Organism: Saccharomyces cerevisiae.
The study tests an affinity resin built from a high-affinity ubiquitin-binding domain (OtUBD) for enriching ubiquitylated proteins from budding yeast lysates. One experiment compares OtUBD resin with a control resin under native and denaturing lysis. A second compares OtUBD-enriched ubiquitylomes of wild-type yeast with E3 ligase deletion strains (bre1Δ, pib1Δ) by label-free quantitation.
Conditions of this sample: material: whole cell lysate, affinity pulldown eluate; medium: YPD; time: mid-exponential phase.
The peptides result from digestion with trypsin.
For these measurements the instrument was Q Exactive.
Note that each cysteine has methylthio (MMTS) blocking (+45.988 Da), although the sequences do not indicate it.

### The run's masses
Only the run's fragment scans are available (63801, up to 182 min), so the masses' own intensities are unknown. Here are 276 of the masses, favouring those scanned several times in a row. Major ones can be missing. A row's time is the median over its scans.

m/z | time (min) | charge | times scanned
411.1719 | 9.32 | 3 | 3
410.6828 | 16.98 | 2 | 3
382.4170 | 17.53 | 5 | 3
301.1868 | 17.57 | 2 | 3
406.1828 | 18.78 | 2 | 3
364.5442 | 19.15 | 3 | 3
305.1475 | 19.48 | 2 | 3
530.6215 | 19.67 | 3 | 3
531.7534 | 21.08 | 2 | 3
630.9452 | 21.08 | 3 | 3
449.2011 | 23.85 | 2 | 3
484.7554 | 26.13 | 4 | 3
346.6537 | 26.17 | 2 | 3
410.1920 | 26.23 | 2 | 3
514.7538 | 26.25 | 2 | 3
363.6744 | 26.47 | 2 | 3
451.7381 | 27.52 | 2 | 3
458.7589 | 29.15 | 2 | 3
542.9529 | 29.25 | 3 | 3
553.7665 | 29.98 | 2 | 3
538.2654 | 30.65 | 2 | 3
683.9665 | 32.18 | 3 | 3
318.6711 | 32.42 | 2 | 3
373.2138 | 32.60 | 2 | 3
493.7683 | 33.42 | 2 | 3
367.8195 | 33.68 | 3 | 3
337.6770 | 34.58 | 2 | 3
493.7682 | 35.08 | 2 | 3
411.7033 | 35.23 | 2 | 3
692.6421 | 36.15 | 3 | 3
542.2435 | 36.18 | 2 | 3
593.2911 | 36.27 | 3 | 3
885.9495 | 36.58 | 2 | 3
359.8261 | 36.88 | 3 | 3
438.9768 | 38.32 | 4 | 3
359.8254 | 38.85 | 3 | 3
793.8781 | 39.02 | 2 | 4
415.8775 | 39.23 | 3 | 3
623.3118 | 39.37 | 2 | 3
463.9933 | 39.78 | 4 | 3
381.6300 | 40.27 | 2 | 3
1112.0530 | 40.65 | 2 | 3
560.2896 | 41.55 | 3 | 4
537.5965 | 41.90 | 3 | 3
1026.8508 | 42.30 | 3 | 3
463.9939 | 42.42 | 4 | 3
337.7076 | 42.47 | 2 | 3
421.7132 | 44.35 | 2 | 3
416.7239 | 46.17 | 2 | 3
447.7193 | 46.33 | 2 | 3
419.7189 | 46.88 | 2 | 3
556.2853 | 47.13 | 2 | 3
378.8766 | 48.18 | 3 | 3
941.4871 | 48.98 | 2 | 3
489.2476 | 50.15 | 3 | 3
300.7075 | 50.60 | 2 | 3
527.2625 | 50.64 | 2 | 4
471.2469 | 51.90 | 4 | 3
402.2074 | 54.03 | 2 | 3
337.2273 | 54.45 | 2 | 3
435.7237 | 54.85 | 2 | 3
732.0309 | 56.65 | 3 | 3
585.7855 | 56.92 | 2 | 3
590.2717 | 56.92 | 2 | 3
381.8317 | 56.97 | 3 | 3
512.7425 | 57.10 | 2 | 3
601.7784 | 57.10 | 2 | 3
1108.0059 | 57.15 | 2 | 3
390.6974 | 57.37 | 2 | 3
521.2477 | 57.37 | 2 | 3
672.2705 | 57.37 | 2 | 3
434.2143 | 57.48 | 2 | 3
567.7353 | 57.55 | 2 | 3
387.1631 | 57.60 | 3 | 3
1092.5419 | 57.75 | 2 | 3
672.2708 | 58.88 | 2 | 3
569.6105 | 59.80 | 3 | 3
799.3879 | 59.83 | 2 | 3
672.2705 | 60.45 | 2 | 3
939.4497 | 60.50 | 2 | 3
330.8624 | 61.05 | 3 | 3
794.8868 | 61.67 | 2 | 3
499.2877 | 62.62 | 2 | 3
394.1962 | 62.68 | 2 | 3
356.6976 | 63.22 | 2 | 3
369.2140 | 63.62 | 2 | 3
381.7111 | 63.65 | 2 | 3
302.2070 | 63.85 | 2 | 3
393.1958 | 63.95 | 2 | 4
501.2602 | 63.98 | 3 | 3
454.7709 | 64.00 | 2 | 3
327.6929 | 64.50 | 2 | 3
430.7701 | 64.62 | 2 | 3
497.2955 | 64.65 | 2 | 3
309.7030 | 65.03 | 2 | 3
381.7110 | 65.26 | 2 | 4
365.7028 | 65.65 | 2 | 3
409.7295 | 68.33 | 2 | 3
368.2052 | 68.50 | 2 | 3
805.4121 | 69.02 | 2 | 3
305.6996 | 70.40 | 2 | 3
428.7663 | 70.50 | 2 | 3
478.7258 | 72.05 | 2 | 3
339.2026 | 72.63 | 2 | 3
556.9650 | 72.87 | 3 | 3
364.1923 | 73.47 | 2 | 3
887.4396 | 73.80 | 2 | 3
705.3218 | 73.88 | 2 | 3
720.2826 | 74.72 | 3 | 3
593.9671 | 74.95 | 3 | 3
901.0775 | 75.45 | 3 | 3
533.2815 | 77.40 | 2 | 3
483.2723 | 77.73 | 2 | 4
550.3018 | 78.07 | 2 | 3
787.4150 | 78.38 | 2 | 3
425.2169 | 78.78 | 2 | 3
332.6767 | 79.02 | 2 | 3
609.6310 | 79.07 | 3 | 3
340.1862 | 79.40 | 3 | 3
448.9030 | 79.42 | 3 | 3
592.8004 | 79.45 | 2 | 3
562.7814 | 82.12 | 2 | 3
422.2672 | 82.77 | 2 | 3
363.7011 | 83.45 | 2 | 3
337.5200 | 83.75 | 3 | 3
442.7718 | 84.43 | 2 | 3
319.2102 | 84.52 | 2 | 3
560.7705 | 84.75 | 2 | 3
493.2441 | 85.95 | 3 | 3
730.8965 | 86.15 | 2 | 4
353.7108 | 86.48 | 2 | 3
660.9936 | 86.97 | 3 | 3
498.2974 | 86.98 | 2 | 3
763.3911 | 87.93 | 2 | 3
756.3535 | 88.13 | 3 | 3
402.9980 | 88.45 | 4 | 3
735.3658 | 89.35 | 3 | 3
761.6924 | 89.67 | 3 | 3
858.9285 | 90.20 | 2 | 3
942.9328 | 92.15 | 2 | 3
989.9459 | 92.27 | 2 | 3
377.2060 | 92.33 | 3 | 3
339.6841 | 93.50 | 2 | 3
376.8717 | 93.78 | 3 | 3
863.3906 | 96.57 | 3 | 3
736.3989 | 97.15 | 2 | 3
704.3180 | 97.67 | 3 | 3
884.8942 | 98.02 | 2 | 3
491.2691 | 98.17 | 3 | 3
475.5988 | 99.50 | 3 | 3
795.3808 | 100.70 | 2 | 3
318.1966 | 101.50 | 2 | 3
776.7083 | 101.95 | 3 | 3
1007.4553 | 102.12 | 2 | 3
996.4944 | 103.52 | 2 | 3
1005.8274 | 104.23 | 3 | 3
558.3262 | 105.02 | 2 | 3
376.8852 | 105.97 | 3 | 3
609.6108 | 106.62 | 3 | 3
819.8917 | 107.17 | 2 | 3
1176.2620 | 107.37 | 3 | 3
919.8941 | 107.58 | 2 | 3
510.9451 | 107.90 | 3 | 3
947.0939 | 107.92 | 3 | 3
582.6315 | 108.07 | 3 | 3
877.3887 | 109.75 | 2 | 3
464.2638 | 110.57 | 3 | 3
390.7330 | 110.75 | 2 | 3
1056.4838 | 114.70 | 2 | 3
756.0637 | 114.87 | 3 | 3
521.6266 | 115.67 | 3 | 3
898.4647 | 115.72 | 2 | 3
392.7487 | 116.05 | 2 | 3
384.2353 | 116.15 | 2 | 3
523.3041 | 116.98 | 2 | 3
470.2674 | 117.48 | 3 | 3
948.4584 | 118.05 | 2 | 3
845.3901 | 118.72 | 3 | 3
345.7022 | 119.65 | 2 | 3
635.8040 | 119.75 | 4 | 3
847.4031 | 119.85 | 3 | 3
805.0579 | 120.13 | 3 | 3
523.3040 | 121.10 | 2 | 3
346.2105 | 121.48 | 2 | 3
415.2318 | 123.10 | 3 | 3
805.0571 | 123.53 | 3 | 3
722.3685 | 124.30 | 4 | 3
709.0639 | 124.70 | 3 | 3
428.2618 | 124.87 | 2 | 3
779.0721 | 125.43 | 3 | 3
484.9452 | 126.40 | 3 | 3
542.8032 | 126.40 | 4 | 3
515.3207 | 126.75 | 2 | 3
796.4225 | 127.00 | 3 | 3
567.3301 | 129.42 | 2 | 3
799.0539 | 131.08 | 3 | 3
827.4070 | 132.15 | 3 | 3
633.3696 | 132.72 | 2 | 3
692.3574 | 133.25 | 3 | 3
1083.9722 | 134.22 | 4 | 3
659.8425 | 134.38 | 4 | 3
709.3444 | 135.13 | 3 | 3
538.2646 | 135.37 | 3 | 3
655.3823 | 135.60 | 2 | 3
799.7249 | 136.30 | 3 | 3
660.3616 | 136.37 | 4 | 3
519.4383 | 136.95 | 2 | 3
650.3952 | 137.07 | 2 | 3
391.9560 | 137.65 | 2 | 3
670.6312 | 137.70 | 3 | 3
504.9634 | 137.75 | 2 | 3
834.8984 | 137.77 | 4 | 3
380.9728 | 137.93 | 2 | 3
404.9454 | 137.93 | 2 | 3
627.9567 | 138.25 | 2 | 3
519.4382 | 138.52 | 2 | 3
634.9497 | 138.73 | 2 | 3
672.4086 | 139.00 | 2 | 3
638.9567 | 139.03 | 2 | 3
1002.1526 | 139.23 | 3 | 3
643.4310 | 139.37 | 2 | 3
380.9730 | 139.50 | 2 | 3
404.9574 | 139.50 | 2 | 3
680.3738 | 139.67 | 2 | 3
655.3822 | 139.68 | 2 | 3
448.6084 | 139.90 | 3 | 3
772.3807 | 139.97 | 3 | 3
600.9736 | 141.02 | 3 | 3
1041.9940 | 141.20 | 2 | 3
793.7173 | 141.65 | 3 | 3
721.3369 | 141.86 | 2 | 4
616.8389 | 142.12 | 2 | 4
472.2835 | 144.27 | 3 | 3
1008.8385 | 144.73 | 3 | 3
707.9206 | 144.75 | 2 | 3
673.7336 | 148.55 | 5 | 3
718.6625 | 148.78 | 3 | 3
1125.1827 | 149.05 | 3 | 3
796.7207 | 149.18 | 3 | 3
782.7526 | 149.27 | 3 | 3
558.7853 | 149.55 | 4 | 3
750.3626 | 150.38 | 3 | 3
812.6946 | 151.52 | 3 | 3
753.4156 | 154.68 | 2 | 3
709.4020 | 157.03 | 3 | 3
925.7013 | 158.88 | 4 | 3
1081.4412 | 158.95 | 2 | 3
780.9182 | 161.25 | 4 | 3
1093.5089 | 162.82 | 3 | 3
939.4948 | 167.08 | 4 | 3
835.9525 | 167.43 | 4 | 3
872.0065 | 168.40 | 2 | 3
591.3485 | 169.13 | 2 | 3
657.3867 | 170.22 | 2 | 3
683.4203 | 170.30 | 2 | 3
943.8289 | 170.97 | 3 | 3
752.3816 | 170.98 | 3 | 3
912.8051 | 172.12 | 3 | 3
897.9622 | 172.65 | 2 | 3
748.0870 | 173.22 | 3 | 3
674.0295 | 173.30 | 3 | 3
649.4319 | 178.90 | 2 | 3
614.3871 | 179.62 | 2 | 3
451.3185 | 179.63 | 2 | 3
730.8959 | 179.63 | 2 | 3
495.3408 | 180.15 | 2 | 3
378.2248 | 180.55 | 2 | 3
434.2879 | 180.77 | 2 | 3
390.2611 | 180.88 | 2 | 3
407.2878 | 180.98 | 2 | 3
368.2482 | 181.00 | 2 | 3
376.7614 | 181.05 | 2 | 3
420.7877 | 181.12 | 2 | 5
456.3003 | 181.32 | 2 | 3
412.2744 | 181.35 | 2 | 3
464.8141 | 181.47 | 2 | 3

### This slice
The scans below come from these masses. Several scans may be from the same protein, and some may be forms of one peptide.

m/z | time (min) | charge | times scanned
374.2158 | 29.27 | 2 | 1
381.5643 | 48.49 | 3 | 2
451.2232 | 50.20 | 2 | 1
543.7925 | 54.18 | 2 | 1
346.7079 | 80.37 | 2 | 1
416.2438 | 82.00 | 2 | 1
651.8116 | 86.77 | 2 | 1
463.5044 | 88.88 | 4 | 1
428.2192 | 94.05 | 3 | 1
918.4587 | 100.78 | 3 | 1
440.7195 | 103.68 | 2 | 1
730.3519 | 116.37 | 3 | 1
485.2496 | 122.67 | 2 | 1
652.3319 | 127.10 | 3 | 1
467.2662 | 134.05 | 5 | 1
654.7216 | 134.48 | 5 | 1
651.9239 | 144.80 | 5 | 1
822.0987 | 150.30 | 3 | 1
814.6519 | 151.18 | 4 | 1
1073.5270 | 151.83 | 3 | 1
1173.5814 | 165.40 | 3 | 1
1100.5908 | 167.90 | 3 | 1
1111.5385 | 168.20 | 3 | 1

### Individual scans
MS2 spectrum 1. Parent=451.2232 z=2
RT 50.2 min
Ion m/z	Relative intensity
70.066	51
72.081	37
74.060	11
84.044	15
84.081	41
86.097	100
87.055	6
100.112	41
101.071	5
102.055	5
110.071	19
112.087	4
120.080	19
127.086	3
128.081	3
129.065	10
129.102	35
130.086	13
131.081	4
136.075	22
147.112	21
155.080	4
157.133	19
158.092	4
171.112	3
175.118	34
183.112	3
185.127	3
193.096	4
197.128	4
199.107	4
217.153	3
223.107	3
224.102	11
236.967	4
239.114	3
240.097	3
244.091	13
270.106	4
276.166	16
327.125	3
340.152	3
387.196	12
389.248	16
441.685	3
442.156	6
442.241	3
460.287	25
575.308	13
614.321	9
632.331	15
Leading candidate: (pyro)-QSAGDALTR, probability 0.99
Source protein: Sulfite reductase [NADPH] subunit beta (MET5, P47169)
Matched peaks:
175.118,y1
276.166,y2
389.248,y3
460.287,y4
575.308,y5
632.331,y6
270.106,b3
327.125,b4
442.156,b5
158.092,y1-NH3
614.321,y6-H2O
387.196,y8-NH3(2+)
84.044,a1
244.091,AGD internal
74.060,imm. T
86.097,imm. L/I
101.071,imm. Q
112.087,imm. R-NH3

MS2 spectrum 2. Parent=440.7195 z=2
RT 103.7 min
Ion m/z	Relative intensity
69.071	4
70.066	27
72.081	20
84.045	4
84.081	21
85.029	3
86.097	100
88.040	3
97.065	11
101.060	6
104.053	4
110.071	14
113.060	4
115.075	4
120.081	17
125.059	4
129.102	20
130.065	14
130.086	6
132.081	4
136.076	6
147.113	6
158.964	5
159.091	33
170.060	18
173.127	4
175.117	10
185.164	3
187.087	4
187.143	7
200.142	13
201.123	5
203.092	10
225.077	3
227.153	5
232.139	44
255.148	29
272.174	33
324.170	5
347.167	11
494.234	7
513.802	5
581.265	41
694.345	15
Leading candidate: WLSFN(deam)GR, probability 0.99
Source protein: Sulfite reductase [NADPH] subunit beta (MET5, P47169)
Matched peaks:
175.117,y1
232.139,y2
347.167,y3
494.234,y4
581.265,y5
694.345,y6
272.174,a2
173.127,LS-CO internal
201.123,LS internal
86.097,imm. L/I
120.081,imm. F
159.091,imm. W

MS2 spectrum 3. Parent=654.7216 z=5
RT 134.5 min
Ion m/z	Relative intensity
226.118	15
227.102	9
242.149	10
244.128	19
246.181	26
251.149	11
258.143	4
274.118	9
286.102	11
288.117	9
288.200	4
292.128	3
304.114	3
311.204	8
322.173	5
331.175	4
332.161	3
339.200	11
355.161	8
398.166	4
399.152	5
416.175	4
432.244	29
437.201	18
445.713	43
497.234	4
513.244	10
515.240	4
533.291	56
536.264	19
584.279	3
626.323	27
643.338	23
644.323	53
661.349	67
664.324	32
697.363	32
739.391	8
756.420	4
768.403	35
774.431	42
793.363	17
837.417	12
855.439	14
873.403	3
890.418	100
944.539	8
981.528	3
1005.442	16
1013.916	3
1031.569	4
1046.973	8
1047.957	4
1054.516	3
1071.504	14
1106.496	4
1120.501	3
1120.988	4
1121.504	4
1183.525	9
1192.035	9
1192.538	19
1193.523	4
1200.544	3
Leading candidate: AATLYCLSHGHKPYAIM(ox)N(deam)GFSGLIQTGEVK, probability 0.90
Source protein: ATP-dependent 6-phosphofructokinase subunit alpha (PFK1, P16861)
Matched peaks:
246.181,y2
432.244,y4
533.291,y5
661.349,y6
331.175,y6(2+)
774.431,y7
944.539,y9
1031.569,y10
244.128,b3
1192.035,b22(2+)
258.143,y5-H2O(2+)
643.338,y6-H2O
644.323,y6-NH3
322.173,y6-H2O(2+)
756.420,y7-H2O
226.118,b3-H2O
339.200,b4-H2O
1183.525,b22-NH3(2+)
242.149,IQ internal
274.118,GFS-H2O internal
288.117,TGE internal
292.128,GFS internal
332.161,PYA internal
416.175,QTGE internal
1192.538,b22(2+) M+1

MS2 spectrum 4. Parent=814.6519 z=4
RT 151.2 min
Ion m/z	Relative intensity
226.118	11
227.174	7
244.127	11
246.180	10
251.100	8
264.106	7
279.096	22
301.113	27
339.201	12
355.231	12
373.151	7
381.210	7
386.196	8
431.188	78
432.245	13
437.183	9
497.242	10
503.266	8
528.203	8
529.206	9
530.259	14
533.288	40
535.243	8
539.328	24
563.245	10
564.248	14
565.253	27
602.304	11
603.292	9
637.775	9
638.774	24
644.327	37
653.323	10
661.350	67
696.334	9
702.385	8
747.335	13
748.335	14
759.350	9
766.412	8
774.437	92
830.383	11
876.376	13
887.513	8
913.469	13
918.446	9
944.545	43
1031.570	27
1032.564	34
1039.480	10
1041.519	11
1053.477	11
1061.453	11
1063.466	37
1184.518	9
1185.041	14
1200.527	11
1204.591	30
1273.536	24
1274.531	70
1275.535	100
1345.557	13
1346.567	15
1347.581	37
Leading candidate: AATLYCLSHGHKPYAIMN(deam)GFSGLIQTGEVK with an M+2 precursor, probability 0.90
Source protein: ATP-dependent 6-phosphofructokinase subunit alpha (PFK1, P16861)
Matched peaks:
246.180,y2
432.245,y4
533.288,y5
661.350,y6
774.437,y7
887.513,y8
944.545,y9
1031.570,y10
244.127,b3
1063.466,b10
1200.527,b11
530.259,b14(3+)
830.383,b15(2+)
644.327,y6-NH3
226.118,b3-H2O
339.201,b4-H2O
355.231,LIQ internal

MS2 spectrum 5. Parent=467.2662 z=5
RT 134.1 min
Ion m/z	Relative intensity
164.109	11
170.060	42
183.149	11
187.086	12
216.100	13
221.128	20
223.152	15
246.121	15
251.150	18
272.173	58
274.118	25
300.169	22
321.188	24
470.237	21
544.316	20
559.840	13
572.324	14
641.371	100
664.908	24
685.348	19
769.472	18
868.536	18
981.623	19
Leading candidate: WITSLSWEPIHLVKPGSKPR with an M+1 precursor, probability 0.90
Source protein: Ribosome assembly protein 4 (RSA4, P25382)
Matched peaks:
272.173,y2
544.316,y5
641.371,y6
321.188,y6(2+)
769.472,y7
868.536,y8
981.623,y9
559.840,y10(2+)
664.908,y12(2+)
300.169,b2
470.237,b4-H2O
223.152,IH-CO internal
246.121,SW-CO internal
251.150,IH internal
274.118,SW internal

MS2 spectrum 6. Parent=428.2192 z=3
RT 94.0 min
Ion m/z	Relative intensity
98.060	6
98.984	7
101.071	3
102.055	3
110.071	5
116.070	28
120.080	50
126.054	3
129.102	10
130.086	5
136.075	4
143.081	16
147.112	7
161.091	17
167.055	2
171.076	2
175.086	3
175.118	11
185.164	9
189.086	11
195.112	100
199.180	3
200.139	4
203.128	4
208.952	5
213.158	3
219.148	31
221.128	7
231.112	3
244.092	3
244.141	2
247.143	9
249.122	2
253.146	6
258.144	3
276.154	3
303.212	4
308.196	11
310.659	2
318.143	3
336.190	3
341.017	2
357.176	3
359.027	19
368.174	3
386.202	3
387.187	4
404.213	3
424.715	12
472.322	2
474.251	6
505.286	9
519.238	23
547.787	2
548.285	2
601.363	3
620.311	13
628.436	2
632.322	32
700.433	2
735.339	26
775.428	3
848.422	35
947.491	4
Leading candidate: unidentified

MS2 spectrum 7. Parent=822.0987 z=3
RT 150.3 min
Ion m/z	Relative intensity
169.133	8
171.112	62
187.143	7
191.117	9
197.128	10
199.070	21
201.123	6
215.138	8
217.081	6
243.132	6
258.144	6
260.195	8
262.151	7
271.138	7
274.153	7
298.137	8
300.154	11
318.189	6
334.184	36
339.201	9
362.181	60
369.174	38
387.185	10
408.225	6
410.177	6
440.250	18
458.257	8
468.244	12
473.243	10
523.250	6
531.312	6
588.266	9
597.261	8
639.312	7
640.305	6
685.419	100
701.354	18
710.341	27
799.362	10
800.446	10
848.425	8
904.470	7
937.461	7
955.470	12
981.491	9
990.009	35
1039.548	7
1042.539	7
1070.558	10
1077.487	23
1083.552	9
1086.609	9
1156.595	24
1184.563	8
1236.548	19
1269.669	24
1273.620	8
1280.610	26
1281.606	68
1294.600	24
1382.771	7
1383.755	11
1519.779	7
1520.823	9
Leading candidate: GLESVATDATHLLNNQDPLNTIK, probability 0.90
Source protein: Sulfite reductase [NADPH] subunit beta (MET5, P47169)
Matched peaks:
260.195,y2
685.419,y6
800.446,y7
1042.539,y9
1156.595,y10
1269.669,y11
1382.771,y12
990.009,y18(2+)
1039.548,y19(2+)
171.112,b2
300.154,b3
387.185,b4
458.257,y4-NH3
981.491,y18-NH3(2+)
369.174,b4-H2O
468.244,b5-H2O
258.144,SVA internal

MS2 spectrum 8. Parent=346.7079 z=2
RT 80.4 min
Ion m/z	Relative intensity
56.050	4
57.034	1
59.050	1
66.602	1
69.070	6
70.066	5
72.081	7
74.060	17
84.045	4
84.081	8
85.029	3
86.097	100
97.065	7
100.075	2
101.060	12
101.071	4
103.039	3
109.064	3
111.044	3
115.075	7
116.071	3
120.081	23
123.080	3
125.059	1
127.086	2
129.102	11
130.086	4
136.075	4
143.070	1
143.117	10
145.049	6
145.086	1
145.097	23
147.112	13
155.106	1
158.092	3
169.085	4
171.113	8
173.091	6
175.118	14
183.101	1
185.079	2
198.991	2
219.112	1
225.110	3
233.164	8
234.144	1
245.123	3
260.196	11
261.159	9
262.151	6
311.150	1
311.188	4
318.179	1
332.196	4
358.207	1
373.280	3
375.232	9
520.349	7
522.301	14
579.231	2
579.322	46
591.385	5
Leading candidate: not identified

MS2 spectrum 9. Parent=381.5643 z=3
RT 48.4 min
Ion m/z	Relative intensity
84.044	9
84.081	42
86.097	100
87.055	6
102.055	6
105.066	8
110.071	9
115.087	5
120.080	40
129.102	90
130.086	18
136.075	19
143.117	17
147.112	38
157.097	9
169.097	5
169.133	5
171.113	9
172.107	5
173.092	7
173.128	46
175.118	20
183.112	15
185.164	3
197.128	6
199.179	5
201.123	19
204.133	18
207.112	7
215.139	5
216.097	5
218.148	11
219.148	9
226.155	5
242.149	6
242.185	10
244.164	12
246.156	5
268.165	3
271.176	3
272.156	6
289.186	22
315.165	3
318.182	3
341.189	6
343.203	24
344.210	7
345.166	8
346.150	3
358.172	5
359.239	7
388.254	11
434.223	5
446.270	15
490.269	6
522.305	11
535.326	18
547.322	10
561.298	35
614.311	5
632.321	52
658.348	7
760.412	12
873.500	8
Leading candidate: VGIIKPTTEGK, probability 0.99
Source protein: Sulfite reductase [NADPH] subunit beta (MET5, P47169)
Matched peaks:
147.112,y1
204.133,y2
434.223,y4
632.321,y6
760.412,y7
873.500,y8
522.305,y10(2+)
157.097,b2
130.086,y1-NH3
315.165,y3-H2O
614.311,y6-H2O
490.269,b10-NH3(2+)
129.102,a2
242.185,a3
143.117,GI-CO internal
171.113,GI internal
226.155,KP internal
84.044,imm. E-H2O
84.081,imm. K-NH3
86.097,imm. L/I
102.055,imm. E

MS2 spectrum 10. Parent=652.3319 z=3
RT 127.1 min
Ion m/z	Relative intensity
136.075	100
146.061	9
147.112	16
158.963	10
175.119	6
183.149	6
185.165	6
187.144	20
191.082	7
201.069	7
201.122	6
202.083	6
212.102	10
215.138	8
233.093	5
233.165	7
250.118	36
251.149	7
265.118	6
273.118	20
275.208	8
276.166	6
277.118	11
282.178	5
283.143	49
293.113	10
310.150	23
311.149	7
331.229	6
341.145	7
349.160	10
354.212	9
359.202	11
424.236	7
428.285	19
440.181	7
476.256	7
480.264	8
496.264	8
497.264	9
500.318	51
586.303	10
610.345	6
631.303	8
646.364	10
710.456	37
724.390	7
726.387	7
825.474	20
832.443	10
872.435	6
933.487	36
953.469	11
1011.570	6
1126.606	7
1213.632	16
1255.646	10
Leading candidate: FYEFIEDSVDPLPQKK, probability 0.99
Source protein: Phosphatidylinositol 4-phosphate 5-kinase MSS4 (MSS4, P38994)
Matched peaks:
147.112,y1
275.208,y2
500.318,y4
710.456,y6
825.474,y7
1011.570,y9
1126.606,y10
1255.646,y11
440.181,b3
283.143,a2
354.212,PQK internal
136.075,imm. Y

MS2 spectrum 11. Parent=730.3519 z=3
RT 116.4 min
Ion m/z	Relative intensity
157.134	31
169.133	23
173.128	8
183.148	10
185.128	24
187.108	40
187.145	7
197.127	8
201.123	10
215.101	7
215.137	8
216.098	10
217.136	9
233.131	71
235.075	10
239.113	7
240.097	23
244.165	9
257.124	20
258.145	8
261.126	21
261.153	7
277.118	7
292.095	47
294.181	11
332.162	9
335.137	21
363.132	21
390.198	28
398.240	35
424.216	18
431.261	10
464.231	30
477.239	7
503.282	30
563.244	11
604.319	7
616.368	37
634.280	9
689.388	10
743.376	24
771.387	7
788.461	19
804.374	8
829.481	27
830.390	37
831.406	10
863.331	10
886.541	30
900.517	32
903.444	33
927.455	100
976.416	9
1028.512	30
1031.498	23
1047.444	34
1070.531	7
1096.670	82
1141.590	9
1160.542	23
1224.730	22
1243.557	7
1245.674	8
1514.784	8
Leading candidate: LAFDYHGNELTPSSQYAFK with an M+1 precursor, probability 0.90
Source protein: Phosphatidylinositol 4-phosphate 5-kinase MSS4 (MSS4, P38994)
Matched peaks:
294.181,y2
743.376,y6
830.390,y7
927.455,y8
464.231,y8(2+)
1028.512,y9
1141.590,y10
185.128,b2
804.374,b7
1047.444,b9
1160.542,b10
1243.557,b11-H2O
157.134,a2
563.244,PSSQY internal
634.280,PSSQYA internal

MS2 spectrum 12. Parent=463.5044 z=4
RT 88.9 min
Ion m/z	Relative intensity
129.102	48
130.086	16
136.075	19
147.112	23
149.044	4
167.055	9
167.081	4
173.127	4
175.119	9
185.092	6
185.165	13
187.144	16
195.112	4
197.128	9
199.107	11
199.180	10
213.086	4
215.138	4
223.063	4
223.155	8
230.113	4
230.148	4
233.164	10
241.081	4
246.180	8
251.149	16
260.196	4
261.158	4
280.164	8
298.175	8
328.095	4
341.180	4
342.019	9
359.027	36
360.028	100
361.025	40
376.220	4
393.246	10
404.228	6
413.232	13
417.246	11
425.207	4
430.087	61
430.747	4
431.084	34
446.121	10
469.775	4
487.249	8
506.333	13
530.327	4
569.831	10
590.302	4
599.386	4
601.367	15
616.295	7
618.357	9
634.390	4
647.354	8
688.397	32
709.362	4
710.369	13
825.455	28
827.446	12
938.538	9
Leading candidate: KTEQEPSLLHSAIIER, probability 0.99
Source protein: Phosphatidylinositol 4-phosphate 5-kinase MSS4 (MSS4, P38994)
Matched peaks:
175.119,y1
417.246,y3
530.327,y4
601.367,y5
688.397,y6
825.455,y7
413.232,y7(2+)
938.538,y8
469.775,y8(2+)
569.831,y10(2+)
618.357,y11(2+)
230.148,b2
487.249,b4
616.295,b5
404.228,y7-H2O(2+)
341.180,b3-H2O
709.362,b13-NH3(2+)
280.164,PSL-H2O internal
298.175,PSL internal

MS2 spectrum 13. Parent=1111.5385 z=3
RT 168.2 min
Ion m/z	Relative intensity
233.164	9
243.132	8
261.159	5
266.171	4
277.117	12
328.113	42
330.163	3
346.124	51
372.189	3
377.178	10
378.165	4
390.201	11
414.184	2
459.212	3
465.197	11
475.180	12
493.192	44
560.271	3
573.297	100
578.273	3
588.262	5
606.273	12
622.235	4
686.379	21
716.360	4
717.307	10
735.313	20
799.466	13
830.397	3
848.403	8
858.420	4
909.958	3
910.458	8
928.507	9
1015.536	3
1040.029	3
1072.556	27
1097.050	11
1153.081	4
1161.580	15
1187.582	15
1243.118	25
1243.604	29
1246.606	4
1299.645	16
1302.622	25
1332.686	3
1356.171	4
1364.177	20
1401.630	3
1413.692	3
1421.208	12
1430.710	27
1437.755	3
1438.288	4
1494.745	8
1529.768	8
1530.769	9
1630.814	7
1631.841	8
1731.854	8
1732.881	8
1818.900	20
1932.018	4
Leading candidate: DTEFIELYENFLSTTVKDDGSELLPVSDR, probability 0.99
Source protein: ATP-dependent 6-phosphofructokinase subunit alpha (PFK1, P16861)
Matched peaks:
377.178,y3
573.297,y5
686.379,y6
799.466,y7
928.507,y8
1015.536,y9
1072.556,y10
1187.582,y11
1302.622,y12
1430.710,y13
1529.768,y14
1630.814,y15
1731.854,y16
1818.900,y17
909.958,y17(2+)
1932.018,y18
1040.029,y19(2+)
1097.050,y20(2+)
1161.580,y21(2+)
1243.118,y22(2+)
1299.645,y23(2+)
1364.177,y24(2+)
346.124,b3
493.192,b4
606.273,b5
735.313,b6
848.403,b7
1401.630,b11
459.212,y4-NH3
1413.692,y13-NH3
1153.081,y21-NH3(2+)
328.113,b3-H2O
475.180,b4-H2O
588.262,b5-H2O
717.307,b6-H2O
830.397,b7-H2O
465.197,a4
233.164,FI-CO internal
243.132,IE internal
261.159,FI internal
277.117,EF internal
330.163,SEL internal
372.189,EFI-H2O internal
378.165,TEF internal
390.201,EFI internal
1530.769,y14 M+1

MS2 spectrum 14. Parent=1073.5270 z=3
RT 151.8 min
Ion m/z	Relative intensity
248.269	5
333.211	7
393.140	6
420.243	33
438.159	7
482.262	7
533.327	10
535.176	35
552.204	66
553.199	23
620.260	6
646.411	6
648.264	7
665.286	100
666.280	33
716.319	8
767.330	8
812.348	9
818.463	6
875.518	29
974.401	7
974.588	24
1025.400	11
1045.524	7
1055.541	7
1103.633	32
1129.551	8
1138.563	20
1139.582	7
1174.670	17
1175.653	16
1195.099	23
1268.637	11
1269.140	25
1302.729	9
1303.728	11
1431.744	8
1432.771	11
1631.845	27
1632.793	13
Leading candidate: EPDNNLFLGESNEKAEEQAEVTQLISSVK, probability 0.99
Source protein: Sulfite reductase [NADPH] subunit beta (MET5, P47169)
Matched peaks:
333.211,y3
420.243,y4
533.327,y5
646.411,y6
875.518,y8
974.588,y9
1103.633,y10
1174.670,y11
1302.729,y12
1431.744,y13
1631.845,y15
1045.524,y19(2+)
1138.563,y21(2+)
1195.099,y22(2+)
1268.637,y23(2+)
1129.551,y21-H2O(2+)
438.159,b4-H2O
552.204,b5-H2O
553.199,b5-NH3
665.286,b6-H2O
666.280,b6-NH3
812.348,b7-H2O
1269.140,y23(2+) M+1
1303.728,y12 M+1

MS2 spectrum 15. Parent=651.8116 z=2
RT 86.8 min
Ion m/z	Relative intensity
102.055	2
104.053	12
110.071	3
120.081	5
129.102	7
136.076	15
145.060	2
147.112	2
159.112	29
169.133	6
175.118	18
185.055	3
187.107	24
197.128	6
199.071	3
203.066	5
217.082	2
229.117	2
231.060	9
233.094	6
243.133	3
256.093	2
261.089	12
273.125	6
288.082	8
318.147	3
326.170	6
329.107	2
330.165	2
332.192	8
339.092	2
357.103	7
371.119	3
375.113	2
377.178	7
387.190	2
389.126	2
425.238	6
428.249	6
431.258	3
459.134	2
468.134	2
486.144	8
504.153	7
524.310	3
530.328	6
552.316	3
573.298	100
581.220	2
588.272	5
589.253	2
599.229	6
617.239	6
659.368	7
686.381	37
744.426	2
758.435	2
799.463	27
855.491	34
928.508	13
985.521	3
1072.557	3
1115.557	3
Relative to scan 13, the neutral mass is about 2029.99 Da lighter. The peaks in common include that scan's y3, y5, y6, y7, y8 and y10.
Leading candidate: DDGSELLPVSDR, probability 0.99
Source protein: ATP-dependent 6-phosphofructokinase subunit alpha (PFK1, P16861)
Matched peaks:
175.118,y1
377.178,y3
573.298,y5
686.381,y6
799.463,y7
928.508,y8
1072.557,y10
231.060,b2
288.082,b3
375.113,b4
504.153,b5
617.239,b6
357.103,b4-H2O
486.144,b5-H2O
599.229,b6-H2O
203.066,a2
145.060,GS internal
169.133,PV-CO internal
197.128,PV internal
199.071,SE-H2O internal
217.082,SE internal
243.133,EL internal
330.165,SEL internal
389.126,DGSE internal
102.055,imm. E
Apparently also in the isolation window: SVMEPVEVVNAK, 2+, precursor 651.34. Ions: y1 147.112, b2 187.107, b3 318.147, y3 332.192, y4 431.258, y5 530.328, y6 659.368, y7 758.435, y8 855.491

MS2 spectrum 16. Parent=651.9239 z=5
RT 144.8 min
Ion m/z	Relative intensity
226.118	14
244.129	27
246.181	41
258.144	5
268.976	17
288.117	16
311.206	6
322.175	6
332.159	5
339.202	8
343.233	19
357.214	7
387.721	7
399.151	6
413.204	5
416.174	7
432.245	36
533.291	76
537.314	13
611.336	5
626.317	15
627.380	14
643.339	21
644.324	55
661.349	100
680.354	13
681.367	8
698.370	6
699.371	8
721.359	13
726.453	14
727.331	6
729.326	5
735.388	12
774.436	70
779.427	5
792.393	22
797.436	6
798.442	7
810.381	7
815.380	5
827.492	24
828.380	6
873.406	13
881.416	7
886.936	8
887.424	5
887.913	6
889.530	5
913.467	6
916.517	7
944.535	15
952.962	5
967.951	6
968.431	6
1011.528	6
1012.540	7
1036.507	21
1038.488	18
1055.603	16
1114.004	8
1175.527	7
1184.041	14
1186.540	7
Leading candidate: AATLYCLSHGHKPYAIMN(deam)GFSGLIQTGEVK with an M+2 precursor, probability 0.90
Source protein: ATP-dependent 6-phosphofructokinase subunit alpha (PFK1, P16861)
Matched peaks:
246.181,y2
432.245,y4
533.291,y5
661.349,y6
774.436,y7
387.721,y7(2+)
944.535,y9
244.129,b3
357.214,b4
886.936,b16(2+)
1038.488,b19(2+)
1184.041,b22(2+)
1036.507,b29(3+)
258.144,y5-H2O(2+)
643.339,y6-H2O
644.324,y6-NH3
322.175,y6-H2O(2+)
226.118,b3-H2O
339.202,b4-H2O
1175.527,b22-NH3(2+)
288.117,TGE internal
332.159,PYA internal

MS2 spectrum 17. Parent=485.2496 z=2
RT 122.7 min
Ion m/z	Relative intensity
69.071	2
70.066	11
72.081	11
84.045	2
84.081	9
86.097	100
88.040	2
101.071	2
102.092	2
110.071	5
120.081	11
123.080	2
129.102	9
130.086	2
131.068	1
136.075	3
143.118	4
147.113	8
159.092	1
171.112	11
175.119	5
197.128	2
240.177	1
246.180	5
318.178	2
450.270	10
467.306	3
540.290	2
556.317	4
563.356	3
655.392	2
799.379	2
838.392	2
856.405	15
Leading candidate: LGSCLGFVK, probability 0.99
Source protein: Sulfite reductase [NADPH] subunit beta (MET5, P47169)
Matched peaks:
147.113,y1
246.180,y2
450.270,y4
563.356,y5
799.379,y7
856.405,y8
171.112,b2
129.102,y1-H2O
130.086,y1-NH3
838.392,y8-H2O
143.118,a2
318.178,LGF internal
72.081,imm. V
84.081,imm. K-NH3
86.097,imm. L/I
120.081,imm. F

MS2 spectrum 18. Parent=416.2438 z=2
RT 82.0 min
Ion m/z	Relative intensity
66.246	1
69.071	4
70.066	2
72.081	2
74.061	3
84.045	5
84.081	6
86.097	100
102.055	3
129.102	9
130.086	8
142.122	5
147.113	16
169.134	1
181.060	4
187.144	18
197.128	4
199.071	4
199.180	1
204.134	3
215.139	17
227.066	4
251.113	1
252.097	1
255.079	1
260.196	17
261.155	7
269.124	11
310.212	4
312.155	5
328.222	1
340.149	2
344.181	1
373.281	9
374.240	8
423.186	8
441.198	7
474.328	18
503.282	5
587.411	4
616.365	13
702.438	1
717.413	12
Leading candidate: EDITLLK, probability 0.99
Source protein: ATP-dependent 6-phosphofructokinase subunit alpha (PFK1, P16861)
Matched peaks:
147.113,y1
260.196,y2
373.281,y3
474.328,y4
587.411,y5
702.438,y6
129.102,y1-H2O
130.086,y1-NH3
227.066,b2-H2O
340.149,b3-H2O
441.198,b4-H2O
102.055,a1
187.144,IT-CO internal
197.128,IT-H2O internal
215.139,IT internal
310.212,ITL-H2O internal
328.222,ITL internal
74.061,imm. T
84.045,imm. E-H2O
84.081,imm. K-NH3
86.097,imm. L/I

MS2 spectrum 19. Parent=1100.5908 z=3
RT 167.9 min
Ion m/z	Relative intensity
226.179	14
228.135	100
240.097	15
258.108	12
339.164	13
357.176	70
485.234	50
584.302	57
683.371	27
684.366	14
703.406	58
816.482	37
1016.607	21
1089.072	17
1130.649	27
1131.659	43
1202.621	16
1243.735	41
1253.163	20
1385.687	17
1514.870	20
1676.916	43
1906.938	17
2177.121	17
Leading candidate: NIEQVVLTNIGNVNDYGNVINTVISNINKK, probability 0.90
Source protein: Sulfite reductase [NADPH] subunit beta (MET5, P47169)
Matched peaks:
703.406,y6
816.482,y7
1016.607,y9
1130.649,y10
1243.735,y11
1676.916,y15
228.135,b2
357.176,b3
485.234,b4
584.302,b5
683.371,b6
339.164,b3-H2O
240.097,EQ-H2O internal
258.108,EQ internal

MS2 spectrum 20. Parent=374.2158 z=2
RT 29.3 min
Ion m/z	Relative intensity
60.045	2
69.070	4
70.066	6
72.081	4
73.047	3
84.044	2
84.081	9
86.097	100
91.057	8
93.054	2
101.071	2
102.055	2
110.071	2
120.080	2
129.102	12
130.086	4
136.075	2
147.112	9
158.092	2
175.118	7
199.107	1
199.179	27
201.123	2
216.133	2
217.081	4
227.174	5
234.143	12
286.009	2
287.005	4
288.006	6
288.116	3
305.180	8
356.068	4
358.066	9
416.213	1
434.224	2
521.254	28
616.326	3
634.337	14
Leading candidate: IISEASK, probability 0.60; or ILSEASK, probability 0.35
Source protein: ATP-dependent 6-phosphofructokinase subunit alpha (PFK1, P16861) (or a close relative)
Matched peaks for the first candidate:
147.112,y1
234.143,y2
305.180,y3
434.224,y4
521.254,y5
634.337,y6
227.174,b2
129.102,y1-H2O
130.086,y1-NH3
216.133,y2-H2O
416.213,y4-H2O
616.326,y6-H2O
199.179,a2
201.123,IS internal
217.081,SE internal
288.116,SEA internal
60.045,imm. S
84.044,imm. E-H2O
84.081,imm. K-NH3
86.097,imm. L/I
102.055,imm. E

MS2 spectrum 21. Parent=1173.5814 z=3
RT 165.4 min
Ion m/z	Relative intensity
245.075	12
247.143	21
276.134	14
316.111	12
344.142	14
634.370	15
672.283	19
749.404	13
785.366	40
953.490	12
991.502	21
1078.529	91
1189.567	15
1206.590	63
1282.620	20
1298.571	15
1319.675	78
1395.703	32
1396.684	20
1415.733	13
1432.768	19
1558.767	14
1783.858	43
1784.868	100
Leading candidate: DLDEAQLQEANATGLEIFQLLQSNQDSSTVLK, probability 0.90
Source protein: Sulfite reductase [NADPH] subunit beta (MET5, P47169)
Matched peaks:
634.370,y6
749.404,y7
991.502,y9
1078.529,y10
1206.590,y11
1319.675,y12
1432.768,y13
344.142,b3
672.283,b6
785.366,b7
1298.571,b12
1189.567,y11-NH3
1415.733,y13-NH3
245.075,DE internal
276.134,FQ internal
316.111,DEA internal

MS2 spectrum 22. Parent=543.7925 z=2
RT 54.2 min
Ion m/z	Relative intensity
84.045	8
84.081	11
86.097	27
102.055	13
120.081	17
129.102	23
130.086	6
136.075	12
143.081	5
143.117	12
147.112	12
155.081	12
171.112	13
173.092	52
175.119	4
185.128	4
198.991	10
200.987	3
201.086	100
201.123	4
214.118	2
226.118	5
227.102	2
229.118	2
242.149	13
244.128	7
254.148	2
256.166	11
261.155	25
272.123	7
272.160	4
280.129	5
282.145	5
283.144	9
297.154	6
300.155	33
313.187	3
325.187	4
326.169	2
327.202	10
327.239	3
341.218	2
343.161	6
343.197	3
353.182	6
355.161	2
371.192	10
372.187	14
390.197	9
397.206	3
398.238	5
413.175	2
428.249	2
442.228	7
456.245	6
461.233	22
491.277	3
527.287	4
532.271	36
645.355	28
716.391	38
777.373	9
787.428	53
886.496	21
Leading candidate: AEVAALAAENK, probability 0.99
Source protein: ATP-dependent 6-phosphofructokinase subunit alpha (PFK1, P16861)
Matched peaks:
147.112,y1
261.155,y2
390.197,y3
461.233,y4
532.271,y5
645.355,y6
716.391,y7
787.428,y8
886.496,y9
201.086,b2
300.155,b3
371.192,b4
442.228,b5
129.102,y1-H2O
130.086,y1-NH3
244.128,y2-NH3
372.187,y3-H2O
282.145,b3-H2O
353.182,b4-H2O
173.092,a2
272.160,a3
343.197,a4
143.081,AA internal
143.117,VA-CO internal
171.112,VA internal
185.128,AL internal
201.123,EV-CO internal
229.118,EV internal
242.149,VAA internal
256.166,AAL internal
272.123,AAE internal
327.202,AALA internal
84.045,imm. E-H2O
84.081,imm. K-NH3
86.097,imm. L/I
102.055,imm. E

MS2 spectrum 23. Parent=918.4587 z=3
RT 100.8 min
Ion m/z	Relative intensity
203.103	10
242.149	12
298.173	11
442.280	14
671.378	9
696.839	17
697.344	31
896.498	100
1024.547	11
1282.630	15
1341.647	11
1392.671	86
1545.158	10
Leading candidate: AKEDDLQLADTASIEEQPQTQGPIR, probability 0.90
Source protein: Phosphatidylinositol 4-phosphate 5-kinase MSS4 (MSS4, P38994)
Matched peaks:
442.280,y4
671.378,y6
896.498,y8
1024.547,y9
1282.630,y11
1341.647,y24(2+)
242.149,LQ internal

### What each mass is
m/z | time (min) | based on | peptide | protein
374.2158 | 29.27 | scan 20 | IISEASK (I or L uncertain) | PFK1 (or a close relative)
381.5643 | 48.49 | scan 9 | VGIIKPTTEGK | MET5
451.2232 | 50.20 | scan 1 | (pyro)-QSAGDALTR | MET5
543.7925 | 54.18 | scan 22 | AEVAALAAENK | PFK1
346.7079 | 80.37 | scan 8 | no label | -
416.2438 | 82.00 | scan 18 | EDITLLK | PFK1
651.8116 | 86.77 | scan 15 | DDGSELLPVSDR | PFK1
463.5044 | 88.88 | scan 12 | KTEQEPSLLHSAIIER | MSS4
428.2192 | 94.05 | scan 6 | no label | -
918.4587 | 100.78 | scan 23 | AKEDDLQLADTASIEEQPQTQGPIR | MSS4
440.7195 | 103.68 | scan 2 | WLSFN(deam)GR | MET5
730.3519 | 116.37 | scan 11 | LAFDYHGNELTPSSQYAFK with an M+1 precursor | MSS4
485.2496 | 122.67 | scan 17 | LGSCLGFVK | MET5
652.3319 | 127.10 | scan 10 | FYEFIEDSVDPLPQKK | MSS4
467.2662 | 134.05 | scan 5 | WITSLSWEPIHLVKPGSKPR with an M+1 precursor | RSA4
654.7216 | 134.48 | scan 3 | AATLYCLSHGHKPYAIM(ox)N(deam)GFSGLIQTGEVK | PFK1
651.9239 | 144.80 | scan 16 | AATLYCLSHGHKPYAIMN(deam)GFSGLIQTGEVK with an M+2 precursor | PFK1
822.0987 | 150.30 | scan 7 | GLESVATDATHLLNNQDPLNTIK | MET5
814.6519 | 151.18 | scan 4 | AATLYCLSHGHKPYAIMN(deam)GFSGLIQTGEVK with an M+2 precursor | PFK1
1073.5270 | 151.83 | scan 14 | EPDNNLFLGESNEKAEEQAEVTQLISSVK | MET5
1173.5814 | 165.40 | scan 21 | DLDEAQLQEANATGLEIFQLLQSNQDSSTVLK | MET5
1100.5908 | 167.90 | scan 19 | NIEQVVLTNIGNVNDYGNVINTVISNINKK | MET5
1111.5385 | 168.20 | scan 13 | DTEFIELYENFLSTTVKDDGSELLPVSDR | PFK1

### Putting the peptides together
- Scans 1, 2, 7, 9, 14, 17, 19 and 21: 8 peptides of Sulfite reductase [NADPH] subunit beta (MET5, P47169). These scans cover residues 40-62, 283-341, 423-461, 652-660, 1131-1139 and 1421-1431 of its 1442 residues.
- Scans 3, 4, 13, 15, 16, 18, 20 and 22: 6 peptides of ATP-dependent 6-phosphofructokinase subunit alpha (PFK1, P16861). These scans cover residues 565-593, 614-643, 801-807, 841-847 and 977-987 of its 987 residues. 1 of the peptides could also come from a close relative.
- Scans 10, 11, 12 and 23: 4 peptides of Phosphatidylinositol 4-phosphate 5-kinase MSS4 (MSS4, P38994). These scans cover residues 23-38, 421-439, 649-673 and 748-763 of its 779 residues.